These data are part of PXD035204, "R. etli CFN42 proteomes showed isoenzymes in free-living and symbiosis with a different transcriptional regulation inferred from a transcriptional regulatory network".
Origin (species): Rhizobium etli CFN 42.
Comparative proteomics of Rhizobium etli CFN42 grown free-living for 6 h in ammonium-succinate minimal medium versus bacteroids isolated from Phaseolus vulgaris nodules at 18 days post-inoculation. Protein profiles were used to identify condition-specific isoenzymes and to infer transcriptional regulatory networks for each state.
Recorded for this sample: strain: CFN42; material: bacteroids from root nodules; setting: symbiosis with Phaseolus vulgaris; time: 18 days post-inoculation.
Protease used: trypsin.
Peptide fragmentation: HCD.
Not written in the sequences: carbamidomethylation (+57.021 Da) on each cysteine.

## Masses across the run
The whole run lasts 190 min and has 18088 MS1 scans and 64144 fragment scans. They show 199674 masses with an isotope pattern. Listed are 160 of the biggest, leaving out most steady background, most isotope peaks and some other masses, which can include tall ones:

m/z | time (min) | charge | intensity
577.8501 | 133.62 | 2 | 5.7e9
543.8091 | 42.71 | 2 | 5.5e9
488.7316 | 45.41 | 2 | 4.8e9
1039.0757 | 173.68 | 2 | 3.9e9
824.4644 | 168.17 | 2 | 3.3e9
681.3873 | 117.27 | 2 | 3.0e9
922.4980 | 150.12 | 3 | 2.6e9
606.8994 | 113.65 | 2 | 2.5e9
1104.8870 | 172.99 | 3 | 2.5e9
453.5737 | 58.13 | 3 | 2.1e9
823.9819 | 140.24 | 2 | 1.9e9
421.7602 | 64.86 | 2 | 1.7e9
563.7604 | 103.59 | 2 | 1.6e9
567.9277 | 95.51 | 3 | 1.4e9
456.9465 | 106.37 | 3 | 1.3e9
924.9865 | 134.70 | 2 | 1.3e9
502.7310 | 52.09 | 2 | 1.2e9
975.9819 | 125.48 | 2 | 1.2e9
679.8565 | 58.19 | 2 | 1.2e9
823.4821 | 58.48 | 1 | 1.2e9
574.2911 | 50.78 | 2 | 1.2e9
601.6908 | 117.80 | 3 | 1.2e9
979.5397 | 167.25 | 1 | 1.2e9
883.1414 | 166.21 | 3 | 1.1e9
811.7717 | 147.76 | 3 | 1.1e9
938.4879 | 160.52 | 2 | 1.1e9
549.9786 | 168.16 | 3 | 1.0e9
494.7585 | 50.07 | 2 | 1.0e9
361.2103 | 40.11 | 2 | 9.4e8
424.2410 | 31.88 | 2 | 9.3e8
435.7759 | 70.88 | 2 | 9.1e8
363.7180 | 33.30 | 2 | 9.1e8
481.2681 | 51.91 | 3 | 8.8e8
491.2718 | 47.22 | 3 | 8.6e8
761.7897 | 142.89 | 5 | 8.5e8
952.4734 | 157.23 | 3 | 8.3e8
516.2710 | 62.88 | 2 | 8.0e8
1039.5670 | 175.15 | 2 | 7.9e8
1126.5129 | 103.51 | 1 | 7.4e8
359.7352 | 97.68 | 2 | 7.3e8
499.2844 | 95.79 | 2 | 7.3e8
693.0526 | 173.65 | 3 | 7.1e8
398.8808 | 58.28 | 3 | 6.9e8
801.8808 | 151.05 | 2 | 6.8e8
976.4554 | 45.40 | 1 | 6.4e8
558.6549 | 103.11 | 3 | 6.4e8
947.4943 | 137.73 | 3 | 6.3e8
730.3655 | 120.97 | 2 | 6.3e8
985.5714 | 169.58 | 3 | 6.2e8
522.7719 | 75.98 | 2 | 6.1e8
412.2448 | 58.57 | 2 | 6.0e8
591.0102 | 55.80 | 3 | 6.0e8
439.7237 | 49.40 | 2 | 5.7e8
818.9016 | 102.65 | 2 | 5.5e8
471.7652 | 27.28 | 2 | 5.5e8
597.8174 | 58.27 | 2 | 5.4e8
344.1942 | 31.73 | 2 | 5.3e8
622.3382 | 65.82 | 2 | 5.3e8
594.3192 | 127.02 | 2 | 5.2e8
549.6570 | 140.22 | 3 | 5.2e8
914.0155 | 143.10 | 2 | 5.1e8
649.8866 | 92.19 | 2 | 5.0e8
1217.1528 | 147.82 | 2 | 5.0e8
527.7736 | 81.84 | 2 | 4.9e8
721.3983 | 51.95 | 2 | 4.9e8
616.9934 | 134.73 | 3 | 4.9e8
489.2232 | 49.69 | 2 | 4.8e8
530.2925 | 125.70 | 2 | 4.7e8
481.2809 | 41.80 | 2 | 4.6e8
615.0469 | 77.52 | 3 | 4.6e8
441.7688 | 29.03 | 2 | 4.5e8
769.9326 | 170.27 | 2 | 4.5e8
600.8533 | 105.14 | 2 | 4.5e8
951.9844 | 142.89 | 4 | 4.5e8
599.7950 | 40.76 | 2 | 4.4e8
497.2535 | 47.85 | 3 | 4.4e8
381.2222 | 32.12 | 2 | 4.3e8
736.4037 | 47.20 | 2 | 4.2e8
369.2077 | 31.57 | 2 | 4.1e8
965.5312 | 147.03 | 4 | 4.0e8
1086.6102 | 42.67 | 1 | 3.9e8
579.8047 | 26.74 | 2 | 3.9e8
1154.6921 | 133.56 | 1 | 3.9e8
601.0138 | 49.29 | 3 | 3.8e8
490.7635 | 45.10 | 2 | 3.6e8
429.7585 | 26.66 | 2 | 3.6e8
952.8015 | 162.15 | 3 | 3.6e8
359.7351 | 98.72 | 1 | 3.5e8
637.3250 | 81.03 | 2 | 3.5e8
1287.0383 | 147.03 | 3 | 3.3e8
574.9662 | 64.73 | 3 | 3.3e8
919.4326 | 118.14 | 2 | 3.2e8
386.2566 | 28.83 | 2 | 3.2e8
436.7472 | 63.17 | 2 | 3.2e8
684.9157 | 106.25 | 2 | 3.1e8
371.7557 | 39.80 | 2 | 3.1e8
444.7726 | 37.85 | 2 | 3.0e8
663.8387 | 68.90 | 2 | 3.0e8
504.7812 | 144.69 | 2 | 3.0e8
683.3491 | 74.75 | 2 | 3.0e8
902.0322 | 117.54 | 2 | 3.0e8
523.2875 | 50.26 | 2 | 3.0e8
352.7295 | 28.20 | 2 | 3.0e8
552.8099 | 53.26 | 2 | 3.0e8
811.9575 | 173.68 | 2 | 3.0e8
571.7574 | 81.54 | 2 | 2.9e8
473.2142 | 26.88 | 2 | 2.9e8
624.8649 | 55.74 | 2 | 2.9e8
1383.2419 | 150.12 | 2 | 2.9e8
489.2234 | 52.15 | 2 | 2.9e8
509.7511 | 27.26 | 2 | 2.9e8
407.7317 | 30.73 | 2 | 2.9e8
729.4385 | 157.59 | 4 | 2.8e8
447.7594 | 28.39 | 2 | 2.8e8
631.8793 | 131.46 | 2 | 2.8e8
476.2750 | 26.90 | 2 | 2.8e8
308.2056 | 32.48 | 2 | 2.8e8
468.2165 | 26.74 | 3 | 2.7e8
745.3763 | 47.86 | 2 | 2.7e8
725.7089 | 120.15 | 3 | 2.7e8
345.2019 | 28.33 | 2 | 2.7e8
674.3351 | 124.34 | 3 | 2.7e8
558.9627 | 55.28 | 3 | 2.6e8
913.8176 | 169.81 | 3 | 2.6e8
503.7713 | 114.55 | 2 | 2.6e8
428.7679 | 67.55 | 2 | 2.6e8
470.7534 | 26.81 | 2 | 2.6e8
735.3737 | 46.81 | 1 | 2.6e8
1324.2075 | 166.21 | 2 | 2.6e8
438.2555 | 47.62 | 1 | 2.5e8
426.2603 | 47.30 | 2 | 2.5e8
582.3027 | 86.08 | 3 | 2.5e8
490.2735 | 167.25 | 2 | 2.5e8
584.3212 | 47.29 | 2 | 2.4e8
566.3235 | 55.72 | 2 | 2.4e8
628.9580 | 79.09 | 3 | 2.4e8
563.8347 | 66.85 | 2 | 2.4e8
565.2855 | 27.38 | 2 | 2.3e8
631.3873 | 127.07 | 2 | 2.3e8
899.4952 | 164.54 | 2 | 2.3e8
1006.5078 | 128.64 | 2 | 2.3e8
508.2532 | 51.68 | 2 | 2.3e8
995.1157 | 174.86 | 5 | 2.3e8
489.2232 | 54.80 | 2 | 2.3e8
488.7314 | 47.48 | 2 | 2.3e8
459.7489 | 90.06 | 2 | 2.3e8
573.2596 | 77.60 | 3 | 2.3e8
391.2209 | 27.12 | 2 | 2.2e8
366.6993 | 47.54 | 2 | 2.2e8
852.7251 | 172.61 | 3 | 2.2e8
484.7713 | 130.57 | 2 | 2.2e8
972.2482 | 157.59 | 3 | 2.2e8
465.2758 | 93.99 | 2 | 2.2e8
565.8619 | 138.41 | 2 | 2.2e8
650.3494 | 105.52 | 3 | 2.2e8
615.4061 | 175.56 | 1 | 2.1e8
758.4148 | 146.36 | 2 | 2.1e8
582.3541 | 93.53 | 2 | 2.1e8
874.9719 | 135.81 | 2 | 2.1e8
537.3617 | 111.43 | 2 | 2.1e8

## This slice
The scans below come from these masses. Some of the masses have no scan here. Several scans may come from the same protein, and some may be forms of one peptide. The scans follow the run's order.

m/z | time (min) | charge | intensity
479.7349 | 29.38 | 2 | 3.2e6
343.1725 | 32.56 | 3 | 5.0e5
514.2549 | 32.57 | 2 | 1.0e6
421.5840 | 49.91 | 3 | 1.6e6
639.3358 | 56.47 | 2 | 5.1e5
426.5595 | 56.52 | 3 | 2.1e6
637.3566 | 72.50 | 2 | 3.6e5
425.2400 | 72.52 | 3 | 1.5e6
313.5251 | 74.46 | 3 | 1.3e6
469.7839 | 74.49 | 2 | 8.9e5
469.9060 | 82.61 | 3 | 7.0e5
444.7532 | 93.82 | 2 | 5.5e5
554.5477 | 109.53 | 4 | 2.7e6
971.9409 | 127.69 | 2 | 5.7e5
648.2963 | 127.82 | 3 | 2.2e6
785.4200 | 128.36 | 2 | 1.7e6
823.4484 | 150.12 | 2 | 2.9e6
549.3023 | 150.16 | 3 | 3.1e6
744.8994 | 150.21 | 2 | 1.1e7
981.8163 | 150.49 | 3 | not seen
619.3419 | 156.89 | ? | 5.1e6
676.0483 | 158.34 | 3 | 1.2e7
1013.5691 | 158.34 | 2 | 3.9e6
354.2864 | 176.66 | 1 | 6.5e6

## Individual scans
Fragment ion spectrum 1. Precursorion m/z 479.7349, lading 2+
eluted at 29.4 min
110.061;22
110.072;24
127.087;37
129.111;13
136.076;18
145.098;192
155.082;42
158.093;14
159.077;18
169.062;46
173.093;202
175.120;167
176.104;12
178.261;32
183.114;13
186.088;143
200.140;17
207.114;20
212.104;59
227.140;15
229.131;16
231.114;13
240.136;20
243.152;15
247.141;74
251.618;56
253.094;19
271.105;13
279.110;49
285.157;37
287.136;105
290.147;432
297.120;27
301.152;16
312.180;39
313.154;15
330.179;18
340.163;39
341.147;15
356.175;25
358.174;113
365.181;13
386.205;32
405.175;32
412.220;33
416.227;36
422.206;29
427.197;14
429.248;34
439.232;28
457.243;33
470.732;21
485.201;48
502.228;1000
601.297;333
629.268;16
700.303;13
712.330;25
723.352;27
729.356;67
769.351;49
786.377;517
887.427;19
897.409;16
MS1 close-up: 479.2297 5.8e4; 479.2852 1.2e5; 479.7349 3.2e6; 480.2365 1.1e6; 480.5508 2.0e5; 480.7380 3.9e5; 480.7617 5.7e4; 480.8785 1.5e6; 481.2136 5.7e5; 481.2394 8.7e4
Assignment: ATGQVPDDR
Conf.: near certain
What each peak is: a2 (145.098); b2-H2O (155.082); y1-NH3 (158.093); internal-TG (159.077); b2 (173.093); y1 (175.120); internal-GQ (186.088); b3-H2O (212.104); y4^2 (251.618); internal-GQV (285.157); internal-TGQ (287.136); y2 (290.147); y5^2 (301.152); a4 (330.179); b4-H2O (340.163); b4-NH3 (341.147); y6-H2O^2 (356.175); b4 (358.174); y6^2 (365.181); internal-TGQV (386.205); y3 (405.175); a5 (429.248); b5-H2O (439.232); b5 (457.243); p-H2O^2 (470.732); y4-NH3 (485.201); y4 (502.228); y5 (601.297); y6-NH3 (712.330); y6 (729.356); y7-NH3 (769.351); y7 (786.377); y8 (887.427)

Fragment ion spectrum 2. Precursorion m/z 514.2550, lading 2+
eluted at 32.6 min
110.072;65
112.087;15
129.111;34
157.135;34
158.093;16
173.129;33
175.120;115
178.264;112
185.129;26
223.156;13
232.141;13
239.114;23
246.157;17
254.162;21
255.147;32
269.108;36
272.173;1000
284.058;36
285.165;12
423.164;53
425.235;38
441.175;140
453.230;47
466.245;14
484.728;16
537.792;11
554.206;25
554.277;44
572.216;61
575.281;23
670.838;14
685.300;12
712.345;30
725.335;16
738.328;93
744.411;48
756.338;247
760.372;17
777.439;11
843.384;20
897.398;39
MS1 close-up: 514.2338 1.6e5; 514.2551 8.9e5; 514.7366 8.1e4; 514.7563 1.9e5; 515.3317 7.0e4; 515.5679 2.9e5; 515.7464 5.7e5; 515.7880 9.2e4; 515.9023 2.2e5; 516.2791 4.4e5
Assignment: ALMHTSDPR
Conf.: near certain
What each peak is: imm. H (110.072); imm. R-NH3 (112.087); a2 (157.135); y1-NH3 (158.093); y1 (175.120); b2 (185.129); internal-HT (239.114); y2-H2O (254.162); y2-NH3 (255.147); internal-MH (269.108); y2 (272.173); a4 (425.235); internal-HTSD (441.175); b4 (453.230); b5 (554.277); y5 (575.281); y6 (712.345); b7-H2O (738.328); b7 (756.338); y7 (843.384)

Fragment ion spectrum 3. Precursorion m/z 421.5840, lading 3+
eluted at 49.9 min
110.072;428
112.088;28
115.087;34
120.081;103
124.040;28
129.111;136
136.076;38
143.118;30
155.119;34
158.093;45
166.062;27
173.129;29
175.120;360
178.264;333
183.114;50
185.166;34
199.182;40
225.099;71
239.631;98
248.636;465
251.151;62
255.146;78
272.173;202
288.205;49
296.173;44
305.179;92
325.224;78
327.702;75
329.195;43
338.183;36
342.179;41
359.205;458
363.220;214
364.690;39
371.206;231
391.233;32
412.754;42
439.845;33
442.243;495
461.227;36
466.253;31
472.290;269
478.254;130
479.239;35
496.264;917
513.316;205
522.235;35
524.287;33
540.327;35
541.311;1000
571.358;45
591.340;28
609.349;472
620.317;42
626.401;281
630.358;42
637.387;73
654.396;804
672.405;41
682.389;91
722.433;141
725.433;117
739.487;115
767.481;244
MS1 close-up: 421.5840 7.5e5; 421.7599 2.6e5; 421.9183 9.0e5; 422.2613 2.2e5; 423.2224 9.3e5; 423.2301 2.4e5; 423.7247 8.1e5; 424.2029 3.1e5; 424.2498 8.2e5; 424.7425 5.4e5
Assignment: RVDAVIIHSPR
Conf.: near certain
What each peak is: imm. H (110.072); imm. R-NH3 (112.088); y1-NH3 (158.093); y1 (175.120); internal-HS (225.099); y4-H2O^2 (239.631); y4^2 (248.636); internal-IH (251.151); y2-NH3 (255.146); y2 (272.173); y5-H2O^2 (296.173); y5^2 (305.179); b6^2 (327.702); internal-IHS (338.183); y3-NH3 (342.179); y3 (359.205); b3 (371.206); b4 (442.243); y4-H2O (478.254); y4-NH3 (479.239); y4 (496.264); a5 (513.316); b5-NH3 (524.287); b5 (541.311); y5-H2O (591.340); y5 (609.349); a6 (626.401); b6 (654.396); y6 (722.433); a7 (739.487); b7 (767.481)

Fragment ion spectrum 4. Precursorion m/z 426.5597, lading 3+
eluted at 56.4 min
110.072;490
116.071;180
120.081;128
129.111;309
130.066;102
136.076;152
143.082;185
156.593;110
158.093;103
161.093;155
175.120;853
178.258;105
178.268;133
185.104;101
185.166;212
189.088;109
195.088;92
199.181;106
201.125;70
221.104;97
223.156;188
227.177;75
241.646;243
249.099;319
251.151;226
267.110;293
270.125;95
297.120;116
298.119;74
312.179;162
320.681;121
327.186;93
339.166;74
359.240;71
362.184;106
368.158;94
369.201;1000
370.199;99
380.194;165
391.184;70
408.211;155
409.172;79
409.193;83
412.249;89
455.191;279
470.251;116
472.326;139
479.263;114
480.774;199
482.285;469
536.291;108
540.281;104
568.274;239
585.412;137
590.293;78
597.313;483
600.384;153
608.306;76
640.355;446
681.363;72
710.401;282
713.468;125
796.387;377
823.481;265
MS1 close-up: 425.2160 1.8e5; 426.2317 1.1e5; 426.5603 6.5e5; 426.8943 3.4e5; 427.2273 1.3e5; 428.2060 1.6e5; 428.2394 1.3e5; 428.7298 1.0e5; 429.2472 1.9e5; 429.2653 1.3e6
Assignment: STEHLLDLGHR
Conf.: near certain
What each peak is: imm. H (110.072); y2^2 (156.593); y1-NH3 (158.093); a2 (161.093); y1 (175.120); y3^2 (185.104); b2 (189.088); internal-GH (195.088); internal-LL-CO (199.181); internal-HL-CO (223.156); internal-LL (227.177); y4^2 (241.646); internal-EH-H2O (249.099); internal-HL (251.151); internal-EH (267.110); y2 (312.179); internal-EHL-H2O (362.184); internal-TEH (368.158); y3 (369.201); internal-EHL (380.194); y7^2 (412.249); b4 (455.191); internal-HLLD (479.263); y8^2 (480.774); y4 (482.285); y9-H2O^2 (536.291); a5 (540.281); b5 (568.274); y5 (597.313); b6 (681.363); y6 (710.401); b7 (796.387); y7 (823.481)

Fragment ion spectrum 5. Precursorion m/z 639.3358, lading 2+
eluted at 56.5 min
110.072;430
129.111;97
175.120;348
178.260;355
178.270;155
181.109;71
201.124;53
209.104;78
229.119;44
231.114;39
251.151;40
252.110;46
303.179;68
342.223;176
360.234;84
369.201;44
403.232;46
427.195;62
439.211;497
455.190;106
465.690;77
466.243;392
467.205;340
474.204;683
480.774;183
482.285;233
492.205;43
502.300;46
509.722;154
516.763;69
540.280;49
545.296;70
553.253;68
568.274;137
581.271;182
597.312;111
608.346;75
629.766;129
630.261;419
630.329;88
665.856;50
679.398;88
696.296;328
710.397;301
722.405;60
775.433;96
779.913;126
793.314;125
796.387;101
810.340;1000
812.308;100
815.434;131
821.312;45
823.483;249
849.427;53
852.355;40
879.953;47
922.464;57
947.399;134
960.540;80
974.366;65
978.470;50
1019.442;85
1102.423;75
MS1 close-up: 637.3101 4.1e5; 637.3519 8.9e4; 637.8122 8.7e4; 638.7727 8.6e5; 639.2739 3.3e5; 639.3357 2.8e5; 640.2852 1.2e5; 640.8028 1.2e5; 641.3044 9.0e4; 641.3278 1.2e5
Same neutral mass as scan 4, in a different charge state and at about the same time. Shared peaks include that scan's b7, y1, y3, y4, y5, y6, y7 and y8^2.
Assignment: STEHLLDLGHR
Conf.: near certain
What each peak is: imm. H (110.072); y1 (175.120); y3 (369.201); a4 (427.195); b4 (455.190); y8^2 (480.774); y4 (482.285); a5 (540.280); y9^2 (545.296); b5 (568.274); y5 (597.312); p-H2O^2 (630.329); y6 (710.397); b7 (796.387); y7 (823.483); y8 (960.540)

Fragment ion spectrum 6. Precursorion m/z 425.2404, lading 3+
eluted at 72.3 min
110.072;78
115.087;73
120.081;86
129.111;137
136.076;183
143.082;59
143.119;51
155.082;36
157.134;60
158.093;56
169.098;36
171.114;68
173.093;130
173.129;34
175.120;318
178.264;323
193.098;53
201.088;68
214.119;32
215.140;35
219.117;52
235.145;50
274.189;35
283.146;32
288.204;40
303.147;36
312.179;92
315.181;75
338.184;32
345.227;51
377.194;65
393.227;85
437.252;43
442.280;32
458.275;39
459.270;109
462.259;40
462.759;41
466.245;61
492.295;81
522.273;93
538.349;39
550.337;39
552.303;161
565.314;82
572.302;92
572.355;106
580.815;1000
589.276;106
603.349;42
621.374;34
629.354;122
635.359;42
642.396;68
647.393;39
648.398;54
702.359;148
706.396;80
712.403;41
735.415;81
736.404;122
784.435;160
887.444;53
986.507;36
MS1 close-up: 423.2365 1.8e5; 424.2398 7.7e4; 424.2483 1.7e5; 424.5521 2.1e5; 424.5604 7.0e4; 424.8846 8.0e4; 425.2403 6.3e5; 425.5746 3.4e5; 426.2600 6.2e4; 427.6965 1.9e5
Assignment: LGYRPDINAVR
Conf.: near certain
What each peak is: imm. Y (136.076); a2 (143.119); y1-NH3 (158.093); b2 (171.114); y1 (175.120); y2 (274.189); y3 (345.227); internal-GYR (377.194); y4 (459.270); y8-NH3^2 (462.259); y8-NH3^2 M+1 (462.759); y9^2 (552.303); y10-NH3^2 (572.302); y5 (572.355); y10^2 (580.815); b6 (702.359); y7 (784.435)

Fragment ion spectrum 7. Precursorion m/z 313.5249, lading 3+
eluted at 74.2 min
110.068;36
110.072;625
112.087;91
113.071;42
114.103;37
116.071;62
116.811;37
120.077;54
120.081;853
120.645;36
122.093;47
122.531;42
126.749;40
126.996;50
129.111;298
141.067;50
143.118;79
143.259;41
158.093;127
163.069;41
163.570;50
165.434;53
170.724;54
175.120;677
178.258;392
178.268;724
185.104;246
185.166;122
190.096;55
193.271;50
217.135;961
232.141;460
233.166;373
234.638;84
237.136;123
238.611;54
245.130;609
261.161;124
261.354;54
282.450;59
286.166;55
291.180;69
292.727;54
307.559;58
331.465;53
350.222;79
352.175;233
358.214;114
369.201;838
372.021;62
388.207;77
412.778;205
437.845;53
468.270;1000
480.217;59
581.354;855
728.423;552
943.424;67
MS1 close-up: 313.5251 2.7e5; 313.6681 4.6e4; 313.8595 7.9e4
Assignment: LPFLVHGR
Conf.: near certain
What each peak is: imm. H (110.072); imm. R-NH3 (112.087); imm. F (120.081); y1-NH3 (158.093); y1 (175.120); y3^2 (185.104); internal-PF-CO (217.135); y2 (232.141); internal-FL-CO (233.166); y4^2 (234.638); internal-VH (237.136); internal-PF (245.130); internal-FL (261.161); y5^2 (291.180); internal-LVH (350.222); y3-NH3 (352.175); b3 (358.214); y3 (369.201); y4 (468.270); y5 (581.354); y6 (728.423)

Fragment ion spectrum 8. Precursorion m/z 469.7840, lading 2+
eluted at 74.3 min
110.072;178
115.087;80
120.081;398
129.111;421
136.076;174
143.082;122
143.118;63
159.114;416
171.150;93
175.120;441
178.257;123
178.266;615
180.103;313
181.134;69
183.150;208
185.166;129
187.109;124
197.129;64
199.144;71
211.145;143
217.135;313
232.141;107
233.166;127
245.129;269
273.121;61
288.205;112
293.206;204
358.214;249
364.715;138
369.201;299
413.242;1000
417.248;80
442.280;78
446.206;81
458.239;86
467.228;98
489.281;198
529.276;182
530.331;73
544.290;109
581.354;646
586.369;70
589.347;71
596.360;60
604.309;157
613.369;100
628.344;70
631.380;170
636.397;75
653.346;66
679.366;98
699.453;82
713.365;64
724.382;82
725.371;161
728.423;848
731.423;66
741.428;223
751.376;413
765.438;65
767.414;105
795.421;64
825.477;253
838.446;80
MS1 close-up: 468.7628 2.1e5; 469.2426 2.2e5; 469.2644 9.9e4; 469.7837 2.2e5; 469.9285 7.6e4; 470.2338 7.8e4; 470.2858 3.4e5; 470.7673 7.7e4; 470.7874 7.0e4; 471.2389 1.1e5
The same neutral mass as scan 7, at another charge and at about the same time. Shared peaks include scan 7's b3, y1, y2, y3, y5 and y6.
Assignment: LPFLVHGR
Conf.: near certain
What each peak is: imm. H (110.072); imm. F (120.081); y1 (175.120); a2 (183.150); b2 (211.145); internal-PF-CO (217.135); y2 (232.141); internal-PF (245.129); b3 (358.214); y6^2 (364.715); y3 (369.201); y7^2 (413.242); y5 (581.354); y6 (728.423); y7 (825.477)

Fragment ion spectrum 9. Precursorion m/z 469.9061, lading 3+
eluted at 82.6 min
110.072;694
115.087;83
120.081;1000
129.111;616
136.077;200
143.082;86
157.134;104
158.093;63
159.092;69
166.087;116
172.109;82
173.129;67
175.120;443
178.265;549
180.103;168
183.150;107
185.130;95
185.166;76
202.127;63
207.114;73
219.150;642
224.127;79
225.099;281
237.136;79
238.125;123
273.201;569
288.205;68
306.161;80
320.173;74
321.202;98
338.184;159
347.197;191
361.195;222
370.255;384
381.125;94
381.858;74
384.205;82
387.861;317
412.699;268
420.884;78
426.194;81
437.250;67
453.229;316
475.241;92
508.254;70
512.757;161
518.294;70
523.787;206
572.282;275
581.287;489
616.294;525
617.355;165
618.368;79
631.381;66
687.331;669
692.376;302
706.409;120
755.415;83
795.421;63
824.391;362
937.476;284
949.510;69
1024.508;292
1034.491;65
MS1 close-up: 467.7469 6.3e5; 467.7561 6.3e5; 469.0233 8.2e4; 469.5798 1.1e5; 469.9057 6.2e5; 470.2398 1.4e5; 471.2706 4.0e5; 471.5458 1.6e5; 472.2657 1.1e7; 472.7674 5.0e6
Assignment: FVHSLHAYFMR
Conf.: near certain
What each peak is: imm. H (110.072); imm. F (120.081); imm. Y (136.077); y1-NH3 (158.093); y1 (175.120); a2 (219.150); internal-HS (225.099); internal-VH (237.136); y2 (306.161); internal-HSL-H2O (320.173); internal-HSL (338.184); b6^2 (361.195); b3 (384.205); y9^3 (387.861); y6^2 (412.699); y10^3 (420.884); internal-VHSL (437.250); y3 (453.229); internal-HSLH (475.241); y8^2 (512.757); y9-H2O^2 (572.282); y9^2 (581.287); y4 (616.294); y5 (687.331); y6 (824.391); y7 (937.476); y8 (1024.508)

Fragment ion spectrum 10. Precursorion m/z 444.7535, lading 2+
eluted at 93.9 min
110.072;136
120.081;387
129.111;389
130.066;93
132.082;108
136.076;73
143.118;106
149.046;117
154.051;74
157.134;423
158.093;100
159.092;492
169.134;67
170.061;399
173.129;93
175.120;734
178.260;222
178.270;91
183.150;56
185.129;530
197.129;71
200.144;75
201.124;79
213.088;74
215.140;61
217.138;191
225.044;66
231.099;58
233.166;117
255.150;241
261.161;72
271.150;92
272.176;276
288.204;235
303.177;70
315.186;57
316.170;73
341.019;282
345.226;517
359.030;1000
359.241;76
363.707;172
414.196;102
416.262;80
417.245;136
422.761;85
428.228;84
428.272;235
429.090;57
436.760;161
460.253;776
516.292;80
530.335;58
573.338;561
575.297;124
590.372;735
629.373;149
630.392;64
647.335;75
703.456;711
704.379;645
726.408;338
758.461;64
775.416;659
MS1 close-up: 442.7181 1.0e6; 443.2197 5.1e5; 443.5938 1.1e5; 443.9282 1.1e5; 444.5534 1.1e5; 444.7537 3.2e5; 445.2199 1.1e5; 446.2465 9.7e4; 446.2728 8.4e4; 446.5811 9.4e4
Assignment: IAMIN[+0.9840]GLR
Conf.: near certain
What each peak is: a2 (157.134); y1-NH3 (158.093); y1 (175.120); b2 (185.129); y2 (288.204); b3 (316.170); y3 (345.226); y4 (460.253); y5 (573.338); y6 (704.379); y7 (775.416)

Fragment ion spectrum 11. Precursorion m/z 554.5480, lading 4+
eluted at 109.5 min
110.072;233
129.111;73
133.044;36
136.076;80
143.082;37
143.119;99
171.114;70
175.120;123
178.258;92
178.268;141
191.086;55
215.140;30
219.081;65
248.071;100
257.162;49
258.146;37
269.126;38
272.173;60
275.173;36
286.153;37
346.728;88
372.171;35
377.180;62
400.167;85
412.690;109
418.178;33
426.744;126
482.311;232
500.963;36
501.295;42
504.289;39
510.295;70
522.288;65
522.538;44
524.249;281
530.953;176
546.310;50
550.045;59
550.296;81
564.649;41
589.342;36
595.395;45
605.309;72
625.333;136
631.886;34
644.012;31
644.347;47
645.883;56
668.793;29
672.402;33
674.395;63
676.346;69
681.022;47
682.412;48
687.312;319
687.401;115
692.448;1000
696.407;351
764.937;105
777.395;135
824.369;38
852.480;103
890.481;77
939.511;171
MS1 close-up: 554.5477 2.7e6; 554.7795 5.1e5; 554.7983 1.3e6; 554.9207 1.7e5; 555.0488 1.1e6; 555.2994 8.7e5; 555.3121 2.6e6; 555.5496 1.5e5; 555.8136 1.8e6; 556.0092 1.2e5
Assignment: ERPIEIRPVSLTHYFSDR
Conf.: near certain
What each peak is: imm. H (110.072); imm. Y (136.076); y1 (175.120); internal-LT (215.140); b2-NH3 (269.126); b2 (286.153); y3 (377.180); y6^2 (412.690); b13^3 (510.295); y17^4 (522.288); y17^4 M+1 (522.538); y4 (524.249); y13^3 (530.953); p-H2O^4 (550.045); p-NH3^4 (550.296); b14^3 (564.649); b10^2 (589.342); b5 (625.333); y16^3 (644.012); y16^3 M+1 (644.347); b11^2 (645.883); b17^3 (681.022); y5 (687.312); b12-H2O^2 (687.401); b12^2 (696.407); b13^2 (764.937); y6 (824.369)
Probable co-eluting peptide: GLSCPLPLPR/2 at m/z 555.31, with b2 (171.114); b3 (258.146); y2 (272.173); b4 (418.178); y4 (482.311); y5 (595.395); y6 (692.448); y7 (852.480); y8 (939.511)

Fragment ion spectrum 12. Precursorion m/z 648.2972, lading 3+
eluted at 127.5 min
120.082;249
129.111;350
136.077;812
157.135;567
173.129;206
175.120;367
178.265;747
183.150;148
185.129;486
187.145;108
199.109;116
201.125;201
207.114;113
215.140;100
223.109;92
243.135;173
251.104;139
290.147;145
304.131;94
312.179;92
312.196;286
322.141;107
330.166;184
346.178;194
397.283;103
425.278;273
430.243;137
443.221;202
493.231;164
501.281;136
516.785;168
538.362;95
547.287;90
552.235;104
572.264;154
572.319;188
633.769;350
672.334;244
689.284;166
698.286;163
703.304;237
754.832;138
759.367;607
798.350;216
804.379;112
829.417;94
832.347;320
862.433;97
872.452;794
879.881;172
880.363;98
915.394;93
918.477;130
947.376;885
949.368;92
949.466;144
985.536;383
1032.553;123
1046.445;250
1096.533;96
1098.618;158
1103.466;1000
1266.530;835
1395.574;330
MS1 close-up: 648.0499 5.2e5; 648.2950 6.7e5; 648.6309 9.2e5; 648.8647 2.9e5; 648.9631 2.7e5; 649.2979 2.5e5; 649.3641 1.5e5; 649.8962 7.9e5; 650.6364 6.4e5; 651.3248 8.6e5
Assignment: IAYSLEYGVDEMEMHR
Conf.: near certain
What each peak is: imm. Y (136.077); a2 (157.135); internal-SL-CO (173.129); y1 (175.120); b2 (185.129); internal-SL (201.125); internal-LE-CO (215.140); internal-YS-CO (223.109); internal-LE (243.135); internal-YS (251.104); internal-AYS-H2O (304.131); y2 (312.179); internal-AYS (322.141); internal-SLE (330.166); y3 (443.221); internal-YSLE (493.231); y9^2 (552.235); y4 (572.264); y10^2 (633.769); y11-H2O^2 (689.284); y11^2 (698.286); y5 (703.304); y12^2 (754.832); y13^2 (798.350); y6 (832.347); y14^2 (879.881); y15^2 (915.394); y7 (947.376); y8 (1046.445); y9 (1103.466); y10 (1266.530); y11 (1395.574)

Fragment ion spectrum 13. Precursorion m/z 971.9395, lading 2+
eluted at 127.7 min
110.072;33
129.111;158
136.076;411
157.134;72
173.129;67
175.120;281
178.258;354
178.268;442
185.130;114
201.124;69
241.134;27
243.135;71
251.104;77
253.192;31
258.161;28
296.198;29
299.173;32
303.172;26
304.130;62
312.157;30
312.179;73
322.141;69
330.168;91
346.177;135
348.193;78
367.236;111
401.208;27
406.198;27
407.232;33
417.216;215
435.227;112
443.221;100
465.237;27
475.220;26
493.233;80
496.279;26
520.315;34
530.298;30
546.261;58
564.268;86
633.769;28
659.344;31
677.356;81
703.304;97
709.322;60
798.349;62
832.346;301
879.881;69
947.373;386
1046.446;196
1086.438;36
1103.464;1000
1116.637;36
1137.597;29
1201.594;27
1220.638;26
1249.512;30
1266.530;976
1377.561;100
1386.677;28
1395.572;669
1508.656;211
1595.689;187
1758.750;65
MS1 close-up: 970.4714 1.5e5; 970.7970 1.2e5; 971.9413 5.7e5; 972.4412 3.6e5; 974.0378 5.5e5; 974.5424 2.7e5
The same neutral mass as scan 12, at another charge and at about the same time. The peaks in common include that scan's y7, y8, y9, y10, y10^2, y11, y13^2 and y14^2.
Assignment: IAYSLEYGVDEMEMHR
Conf.: near certain
What each peak is: imm. H (110.072); imm. Y (136.076); a2 (157.134); internal-SL-CO (173.129); y1 (175.120); b2 (185.130); internal-SL (201.124); internal-LE (243.135); internal-YS (251.104); internal-AYS-H2O (304.130); internal-SLE-H2O (312.157); y2 (312.179); internal-AYS (322.141); internal-SLE (330.168); b3 (348.193); internal-LEY (406.198); a4 (407.232); b4-H2O (417.216); b4 (435.227); y3 (443.221); internal-YSLE (493.233); b5-H2O (530.298); y10^2 (633.769); b6-H2O (659.344); b6 (677.356); y5 (703.304); y13^2 (798.349); y6 (832.346); y14^2 (879.881); y7 (947.373); y8 (1046.446); y9-NH3 (1086.438); y9 (1103.464); y10-NH3 (1249.512); y10 (1266.530); y11-H2O (1377.561); y11 (1395.572); y12 (1508.656); y13 (1595.689); y14 (1758.750)

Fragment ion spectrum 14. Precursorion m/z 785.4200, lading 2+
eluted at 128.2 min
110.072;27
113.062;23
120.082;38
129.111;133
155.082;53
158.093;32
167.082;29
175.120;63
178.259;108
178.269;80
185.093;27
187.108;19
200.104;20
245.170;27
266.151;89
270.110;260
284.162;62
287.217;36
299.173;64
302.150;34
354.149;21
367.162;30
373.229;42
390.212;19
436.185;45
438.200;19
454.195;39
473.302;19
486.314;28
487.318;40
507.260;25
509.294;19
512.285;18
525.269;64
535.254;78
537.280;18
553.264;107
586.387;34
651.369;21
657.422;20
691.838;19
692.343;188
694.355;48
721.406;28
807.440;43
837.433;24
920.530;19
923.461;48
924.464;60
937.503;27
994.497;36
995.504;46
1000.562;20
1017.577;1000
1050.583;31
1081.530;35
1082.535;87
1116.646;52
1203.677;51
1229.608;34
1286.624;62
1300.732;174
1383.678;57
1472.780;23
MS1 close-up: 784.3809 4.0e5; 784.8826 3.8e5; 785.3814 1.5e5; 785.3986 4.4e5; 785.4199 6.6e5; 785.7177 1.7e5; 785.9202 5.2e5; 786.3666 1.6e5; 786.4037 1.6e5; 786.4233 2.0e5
Assignment: PGDPSVPIIYQVER
Conf.: near certain
What each peak is: b2 (155.082); y1-NH3 (158.093); internal-PS-H2O (167.082); y1 (175.120); internal-PS (185.093); internal-SV (187.108); internal-PSV-H2O (266.151); b3 (270.110); internal-PSV (284.162); b4 (367.162); b5-H2O (436.185); b5 (454.195); y8^2 (509.294); a6 (525.269); b6-H2O (535.254); b6 (553.264); y5 (694.355); y6 (807.440); y7 (920.530); y8 (1017.577); y9 (1116.646); y10 (1203.677); y11 (1300.732); y13 (1472.780)

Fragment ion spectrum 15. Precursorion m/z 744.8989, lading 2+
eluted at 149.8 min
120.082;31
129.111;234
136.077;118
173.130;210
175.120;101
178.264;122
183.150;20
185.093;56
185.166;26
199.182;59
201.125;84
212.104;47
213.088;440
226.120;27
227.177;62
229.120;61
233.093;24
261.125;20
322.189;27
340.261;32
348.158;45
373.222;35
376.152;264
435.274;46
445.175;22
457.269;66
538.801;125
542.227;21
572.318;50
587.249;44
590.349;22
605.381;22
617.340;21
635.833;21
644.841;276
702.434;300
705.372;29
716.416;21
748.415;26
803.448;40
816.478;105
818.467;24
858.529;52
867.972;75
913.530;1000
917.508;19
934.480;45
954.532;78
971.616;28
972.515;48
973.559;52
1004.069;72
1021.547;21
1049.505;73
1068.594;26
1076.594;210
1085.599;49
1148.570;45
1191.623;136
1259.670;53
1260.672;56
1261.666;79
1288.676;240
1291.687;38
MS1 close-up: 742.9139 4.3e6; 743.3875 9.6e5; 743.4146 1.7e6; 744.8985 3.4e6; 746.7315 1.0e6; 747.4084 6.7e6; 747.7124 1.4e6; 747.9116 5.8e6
Assignment: SIPDYPNPGIIFR
Conf.: near certain
What each peak is: imm. F (120.082); imm. Y (136.077); a2 (173.130); y1 (175.120); internal-PD-CO (185.093); internal-II-CO (199.182); b2 (201.125); internal-PN (212.104); internal-PD (213.088); internal-II (227.177); internal-YP (261.125); y2 (322.189); internal-PDY (376.152); y3 (435.274); y8^2 (457.269); y9^2 (538.801); internal-PDYPN (587.249); y5 (605.381); y11-H2O^2 (635.833); y11^2 (644.841); y6 (702.434); y7 (816.478); y8 (913.530); y9 (1076.594); y10 (1191.623); y11 (1288.676)

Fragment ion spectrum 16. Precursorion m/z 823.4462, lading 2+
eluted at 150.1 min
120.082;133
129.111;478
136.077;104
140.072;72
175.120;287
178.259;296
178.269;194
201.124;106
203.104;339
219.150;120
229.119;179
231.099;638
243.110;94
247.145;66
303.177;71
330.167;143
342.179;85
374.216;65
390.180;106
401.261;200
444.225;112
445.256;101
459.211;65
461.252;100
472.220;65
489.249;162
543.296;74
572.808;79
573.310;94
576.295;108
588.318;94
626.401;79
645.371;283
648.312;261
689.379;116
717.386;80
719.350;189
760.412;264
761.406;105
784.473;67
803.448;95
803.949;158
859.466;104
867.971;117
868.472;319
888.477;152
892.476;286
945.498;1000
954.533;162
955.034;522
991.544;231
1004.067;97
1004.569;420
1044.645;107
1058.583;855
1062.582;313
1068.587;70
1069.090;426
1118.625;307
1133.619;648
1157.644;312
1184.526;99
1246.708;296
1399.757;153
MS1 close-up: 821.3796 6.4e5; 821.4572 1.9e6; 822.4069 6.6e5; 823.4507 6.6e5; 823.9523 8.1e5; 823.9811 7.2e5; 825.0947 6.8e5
Assignment: VFGGQVIGQALMAAQR
Conf.: near certain
What each peak is: imm. F (120.082); y1 (175.120); a2 (219.150); internal-GGQ (243.110); b2 (247.145); y2 (303.177); internal-GGQV (342.179); y3 (374.216); internal-FGGQ (390.180); y4 (445.256); a5 (461.252); b5-NH3 (472.220); b5 (489.249); y5 (576.295); b6 (588.318); y6 (689.379); y7 (760.412); b9-H2O (868.472); y8 (888.477); y9 (945.498); y10 (1058.583); y11 (1157.644); y14 (1399.757)

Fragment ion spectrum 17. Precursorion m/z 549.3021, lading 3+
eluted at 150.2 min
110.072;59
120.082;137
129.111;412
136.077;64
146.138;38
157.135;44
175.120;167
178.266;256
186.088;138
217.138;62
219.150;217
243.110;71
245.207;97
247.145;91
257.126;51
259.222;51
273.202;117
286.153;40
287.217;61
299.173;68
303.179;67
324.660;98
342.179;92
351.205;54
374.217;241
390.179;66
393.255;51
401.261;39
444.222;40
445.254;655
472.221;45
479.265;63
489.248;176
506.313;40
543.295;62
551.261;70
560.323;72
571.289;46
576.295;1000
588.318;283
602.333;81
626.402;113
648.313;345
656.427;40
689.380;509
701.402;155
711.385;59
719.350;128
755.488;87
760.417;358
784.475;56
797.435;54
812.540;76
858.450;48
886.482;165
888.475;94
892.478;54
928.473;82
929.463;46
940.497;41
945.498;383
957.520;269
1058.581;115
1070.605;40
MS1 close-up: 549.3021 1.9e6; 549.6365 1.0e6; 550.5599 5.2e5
Same neutral mass as scan 16, at another charge and at about the same time. Shared peaks include scan 16's y3, y4, y5, y6, y7, y8, y9 and y10.
Assignment: VFGGQVIGQALMAAQR
Conf.: near certain
What each peak is: imm. F (120.082); y1 (175.120); internal-GQ (186.088); a2 (219.150); internal-GGQ (243.110); b2 (247.145); internal-GQA (257.126); internal-IGQ (299.173); y2 (303.179); internal-GGQV (342.179); y3 (374.217); internal-FGGQ (390.179); y4 (445.254); b5-NH3 (472.221); b5 (489.248); p-H2O^3 (543.295); a6 (560.323); b6-NH3 (571.289); y5 (576.295); b6 (588.318); y6 (689.380); b7 (701.402); y7 (760.417); b9 (886.482); y8 (888.475); y9-NH3 (928.473); b10-NH3 (940.497); y9 (945.498); b10 (957.520); y10 (1058.581); b11 (1070.605)

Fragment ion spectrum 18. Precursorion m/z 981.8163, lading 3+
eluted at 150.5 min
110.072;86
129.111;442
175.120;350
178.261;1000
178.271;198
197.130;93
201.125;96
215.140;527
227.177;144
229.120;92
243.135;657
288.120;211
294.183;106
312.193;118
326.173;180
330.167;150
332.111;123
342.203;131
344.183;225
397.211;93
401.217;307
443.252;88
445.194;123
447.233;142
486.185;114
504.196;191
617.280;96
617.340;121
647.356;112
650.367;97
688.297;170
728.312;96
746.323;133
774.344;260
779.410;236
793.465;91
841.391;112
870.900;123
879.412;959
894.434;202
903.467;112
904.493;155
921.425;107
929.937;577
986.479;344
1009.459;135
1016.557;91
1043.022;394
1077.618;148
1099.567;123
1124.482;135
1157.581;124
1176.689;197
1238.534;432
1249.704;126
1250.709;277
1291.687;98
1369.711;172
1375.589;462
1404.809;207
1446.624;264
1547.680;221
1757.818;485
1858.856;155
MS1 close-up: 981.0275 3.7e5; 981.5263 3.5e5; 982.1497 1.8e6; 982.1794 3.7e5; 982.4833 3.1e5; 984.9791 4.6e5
Assignment: LETADTDILITPITAHNDDDEIQAYR
Conf.: near certain
What each peak is: imm. H (110.072); y1 (175.120); internal-DI-CO (201.125); a2 (215.140); internal-IL (227.177); internal-DI (229.120); b2 (243.135); internal-TAD (288.120); internal-ITP-H2O (294.183); internal-ITP (312.193); b3-H2O (326.173); internal-TDI (330.167); internal-DTD (332.111); internal-DIL (342.203); b3 (344.183); b4-H2O (397.211); internal-TDIL (443.252); internal-DTDI (445.194); y5 (650.367); y11^2 (688.297); b7-H2O (728.312); b7 (746.323); y13^2 (774.344); y6 (779.410); b8-H2O (841.391); y15-NH3^2 (870.900); y15^2 (879.412); y7 (894.434); y16-NH3^2 (921.425); y16^2 (929.937); y17^2 (986.479); y8 (1009.459); y18^2 (1043.022); y19^2 (1099.567); y9 (1124.482); y10 (1238.534); y11 (1375.589); y12 (1446.624); y13 (1547.680); y15 (1757.818); y16 (1858.856)

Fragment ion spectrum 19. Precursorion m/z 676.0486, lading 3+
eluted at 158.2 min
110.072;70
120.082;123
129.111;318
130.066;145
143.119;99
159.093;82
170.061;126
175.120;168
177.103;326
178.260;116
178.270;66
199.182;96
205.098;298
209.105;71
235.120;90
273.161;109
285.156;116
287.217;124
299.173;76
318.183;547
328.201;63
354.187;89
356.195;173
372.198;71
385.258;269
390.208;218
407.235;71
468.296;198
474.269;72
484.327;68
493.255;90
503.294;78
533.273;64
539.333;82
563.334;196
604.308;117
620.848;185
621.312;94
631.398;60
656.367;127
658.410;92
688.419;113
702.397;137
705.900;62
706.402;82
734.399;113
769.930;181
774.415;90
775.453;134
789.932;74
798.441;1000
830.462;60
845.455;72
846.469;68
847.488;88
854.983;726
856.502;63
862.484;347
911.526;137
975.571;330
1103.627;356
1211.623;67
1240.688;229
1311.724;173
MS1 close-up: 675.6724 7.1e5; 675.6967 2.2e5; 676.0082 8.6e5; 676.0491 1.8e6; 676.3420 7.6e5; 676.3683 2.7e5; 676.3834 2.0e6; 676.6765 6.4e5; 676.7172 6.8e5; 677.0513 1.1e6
Assignment: GFILGGAVAHQLSSGFVPIR
Conf.: near certain
What each peak is: imm. H (110.072); imm. F (120.082); y1 (175.120); a2 (177.103); b2 (205.098); internal-AH (209.105); internal-GGAV (285.156); internal-LGGA (299.173); b3 (318.183); y3 (385.258); y4 (484.327); y11^2 (620.848); y5 (631.398); y12^2 (656.367); y6 (688.419); y13^2 (705.900); y13^2 M+1 (706.402); y15^2 (769.930); y7 (775.453); y16-NH3^2 (789.932); y16^2 (798.441); y8-NH3 (845.455); y17-NH3^2 (846.469); y17^2 (854.983); y8 (862.484); y18^2 (911.526); y9 (975.571); y10 (1103.627); y11 (1240.688); y12 (1311.724)

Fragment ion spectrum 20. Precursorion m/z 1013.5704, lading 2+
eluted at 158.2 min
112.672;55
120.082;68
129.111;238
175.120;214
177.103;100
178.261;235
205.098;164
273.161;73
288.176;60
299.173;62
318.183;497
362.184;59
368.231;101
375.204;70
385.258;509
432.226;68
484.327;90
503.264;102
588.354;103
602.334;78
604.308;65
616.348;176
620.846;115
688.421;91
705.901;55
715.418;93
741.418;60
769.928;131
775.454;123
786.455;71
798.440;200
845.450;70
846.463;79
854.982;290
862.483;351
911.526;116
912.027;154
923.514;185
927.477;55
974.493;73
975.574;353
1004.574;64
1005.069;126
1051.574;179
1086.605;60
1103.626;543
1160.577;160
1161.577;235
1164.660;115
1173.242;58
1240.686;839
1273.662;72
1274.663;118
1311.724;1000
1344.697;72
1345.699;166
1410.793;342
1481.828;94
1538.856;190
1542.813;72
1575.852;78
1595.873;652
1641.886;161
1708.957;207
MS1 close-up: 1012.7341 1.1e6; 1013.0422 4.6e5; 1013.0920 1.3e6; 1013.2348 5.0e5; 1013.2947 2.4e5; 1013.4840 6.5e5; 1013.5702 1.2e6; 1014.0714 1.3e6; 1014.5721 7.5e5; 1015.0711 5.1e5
Same neutral mass as scan 19, in a different charge state and at about the same time. The peaks in common include scan 19's y11, y11^2, y12, y13^2, y15^2, y16^2, y17^2 and y18^2.
Assignment: GFILGGAVAHQLSSGFVPIR
Conf.: near certain
What each peak is: imm. F (120.082); y1 (175.120); a2 (177.103); b2 (205.098); internal-LGGA (299.173); b3 (318.183); y3-NH3 (368.231); y3 (385.258); y4 (484.327); a7 (588.354); b7 (616.348); y11^2 (620.846); y6 (688.421); y13^2 (705.901); b8 (715.418); y14^2 (741.418); y15^2 (769.928); y7 (775.454); b9 (786.455); y16^2 (798.440); y8-NH3 (845.450); y17-NH3^2 (846.463); y17^2 (854.982); y8 (862.483); y18^2 (911.526); y18^2 M+1 (912.027); b10 (923.514); y9 (975.574); p-H2O^2 (1004.574); p-H2O^2 M+1 (1005.069); b11 (1051.574); y10-NH3 (1086.605); y10 (1103.626); b12 (1164.660); y11 (1240.686); y12 (1311.724); y13 (1410.793); y14 (1481.828); y15 (1538.856); b16 (1542.813); y16 (1595.873); b17 (1641.886); y17 (1708.957)

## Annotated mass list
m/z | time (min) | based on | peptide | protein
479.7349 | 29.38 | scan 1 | ATGQVPDDR | tesB
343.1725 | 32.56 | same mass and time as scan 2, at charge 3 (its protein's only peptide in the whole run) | ALMHTSDPR | Hypothetical conserved protein (Q2K6W3) (rests on one peptide)
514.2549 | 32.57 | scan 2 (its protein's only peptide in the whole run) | ALMHTSDPR | Hypothetical conserved protein (Q2K6W3) (rests on one peptide)
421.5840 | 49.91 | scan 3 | RVDAVIIHSPR | thuR
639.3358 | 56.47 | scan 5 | STEHLLDLGHR | thuR
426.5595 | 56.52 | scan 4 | STEHLLDLGHR | thuR
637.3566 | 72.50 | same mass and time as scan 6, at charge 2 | LGYRPDINAVR | thuR
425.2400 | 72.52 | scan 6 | LGYRPDINAVR | thuR
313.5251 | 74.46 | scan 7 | LPFLVHGR | thuR
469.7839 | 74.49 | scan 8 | LPFLVHGR | thuR
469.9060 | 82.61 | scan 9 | FVHSLHAYFMR | tesB
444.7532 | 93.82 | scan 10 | IAMIN[+0.9840]GLR | thuR
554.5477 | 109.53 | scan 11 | ERPIEIRPVSLTHYFSDR | tesB
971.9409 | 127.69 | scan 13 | IAYSLEYGVDEMEMHR | apt1
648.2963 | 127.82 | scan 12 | IAYSLEYGVDEMEMHR | apt1
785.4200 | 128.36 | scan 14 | PGDPSVPIIYQVER | tesB
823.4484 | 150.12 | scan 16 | VFGGQVIGQALMAAQR | tesB
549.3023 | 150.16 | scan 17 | VFGGQVIGQALMAAQR | tesB
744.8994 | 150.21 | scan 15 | SIPDYPNPGIIFR | apt1
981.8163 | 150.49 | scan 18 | LETADTDILITPITAHNDDDEIQAYR | thuR
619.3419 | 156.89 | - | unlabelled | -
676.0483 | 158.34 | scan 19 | GFILGGAVAHQLSSGFVPIR | apt1
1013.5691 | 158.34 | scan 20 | GFILGGAVAHQLSSGFVPIR | apt1
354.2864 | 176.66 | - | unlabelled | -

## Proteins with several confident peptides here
- Scans 1, 9, 11, 14, 16 and 17: 5 peptides of Acyl-CoA thioesterase 2 (tesB, Q2K366). These scans cover residues 40-55, 62-86, 161-178 and 190-198 of its 294 residues.
- Scans 3, 4, 5, 6, 7, 8, 10 and 18: 6 peptides of Trehalosemaltose transcriptional regulator protein, LacI family (thuR, Q2JZ84). These scans cover residues 42-52, 84-109, 116-126, 140-147, 168-178 and 180-187 of its 337 residues.
- Scans 12, 13, 15, 19 and 20: 3 peptides of Adenine phosphoribosyltransferase 1 (apt1, Q2K5T4). These scans cover residues 14-26, 64-83 and 95-110 of its 180 residues.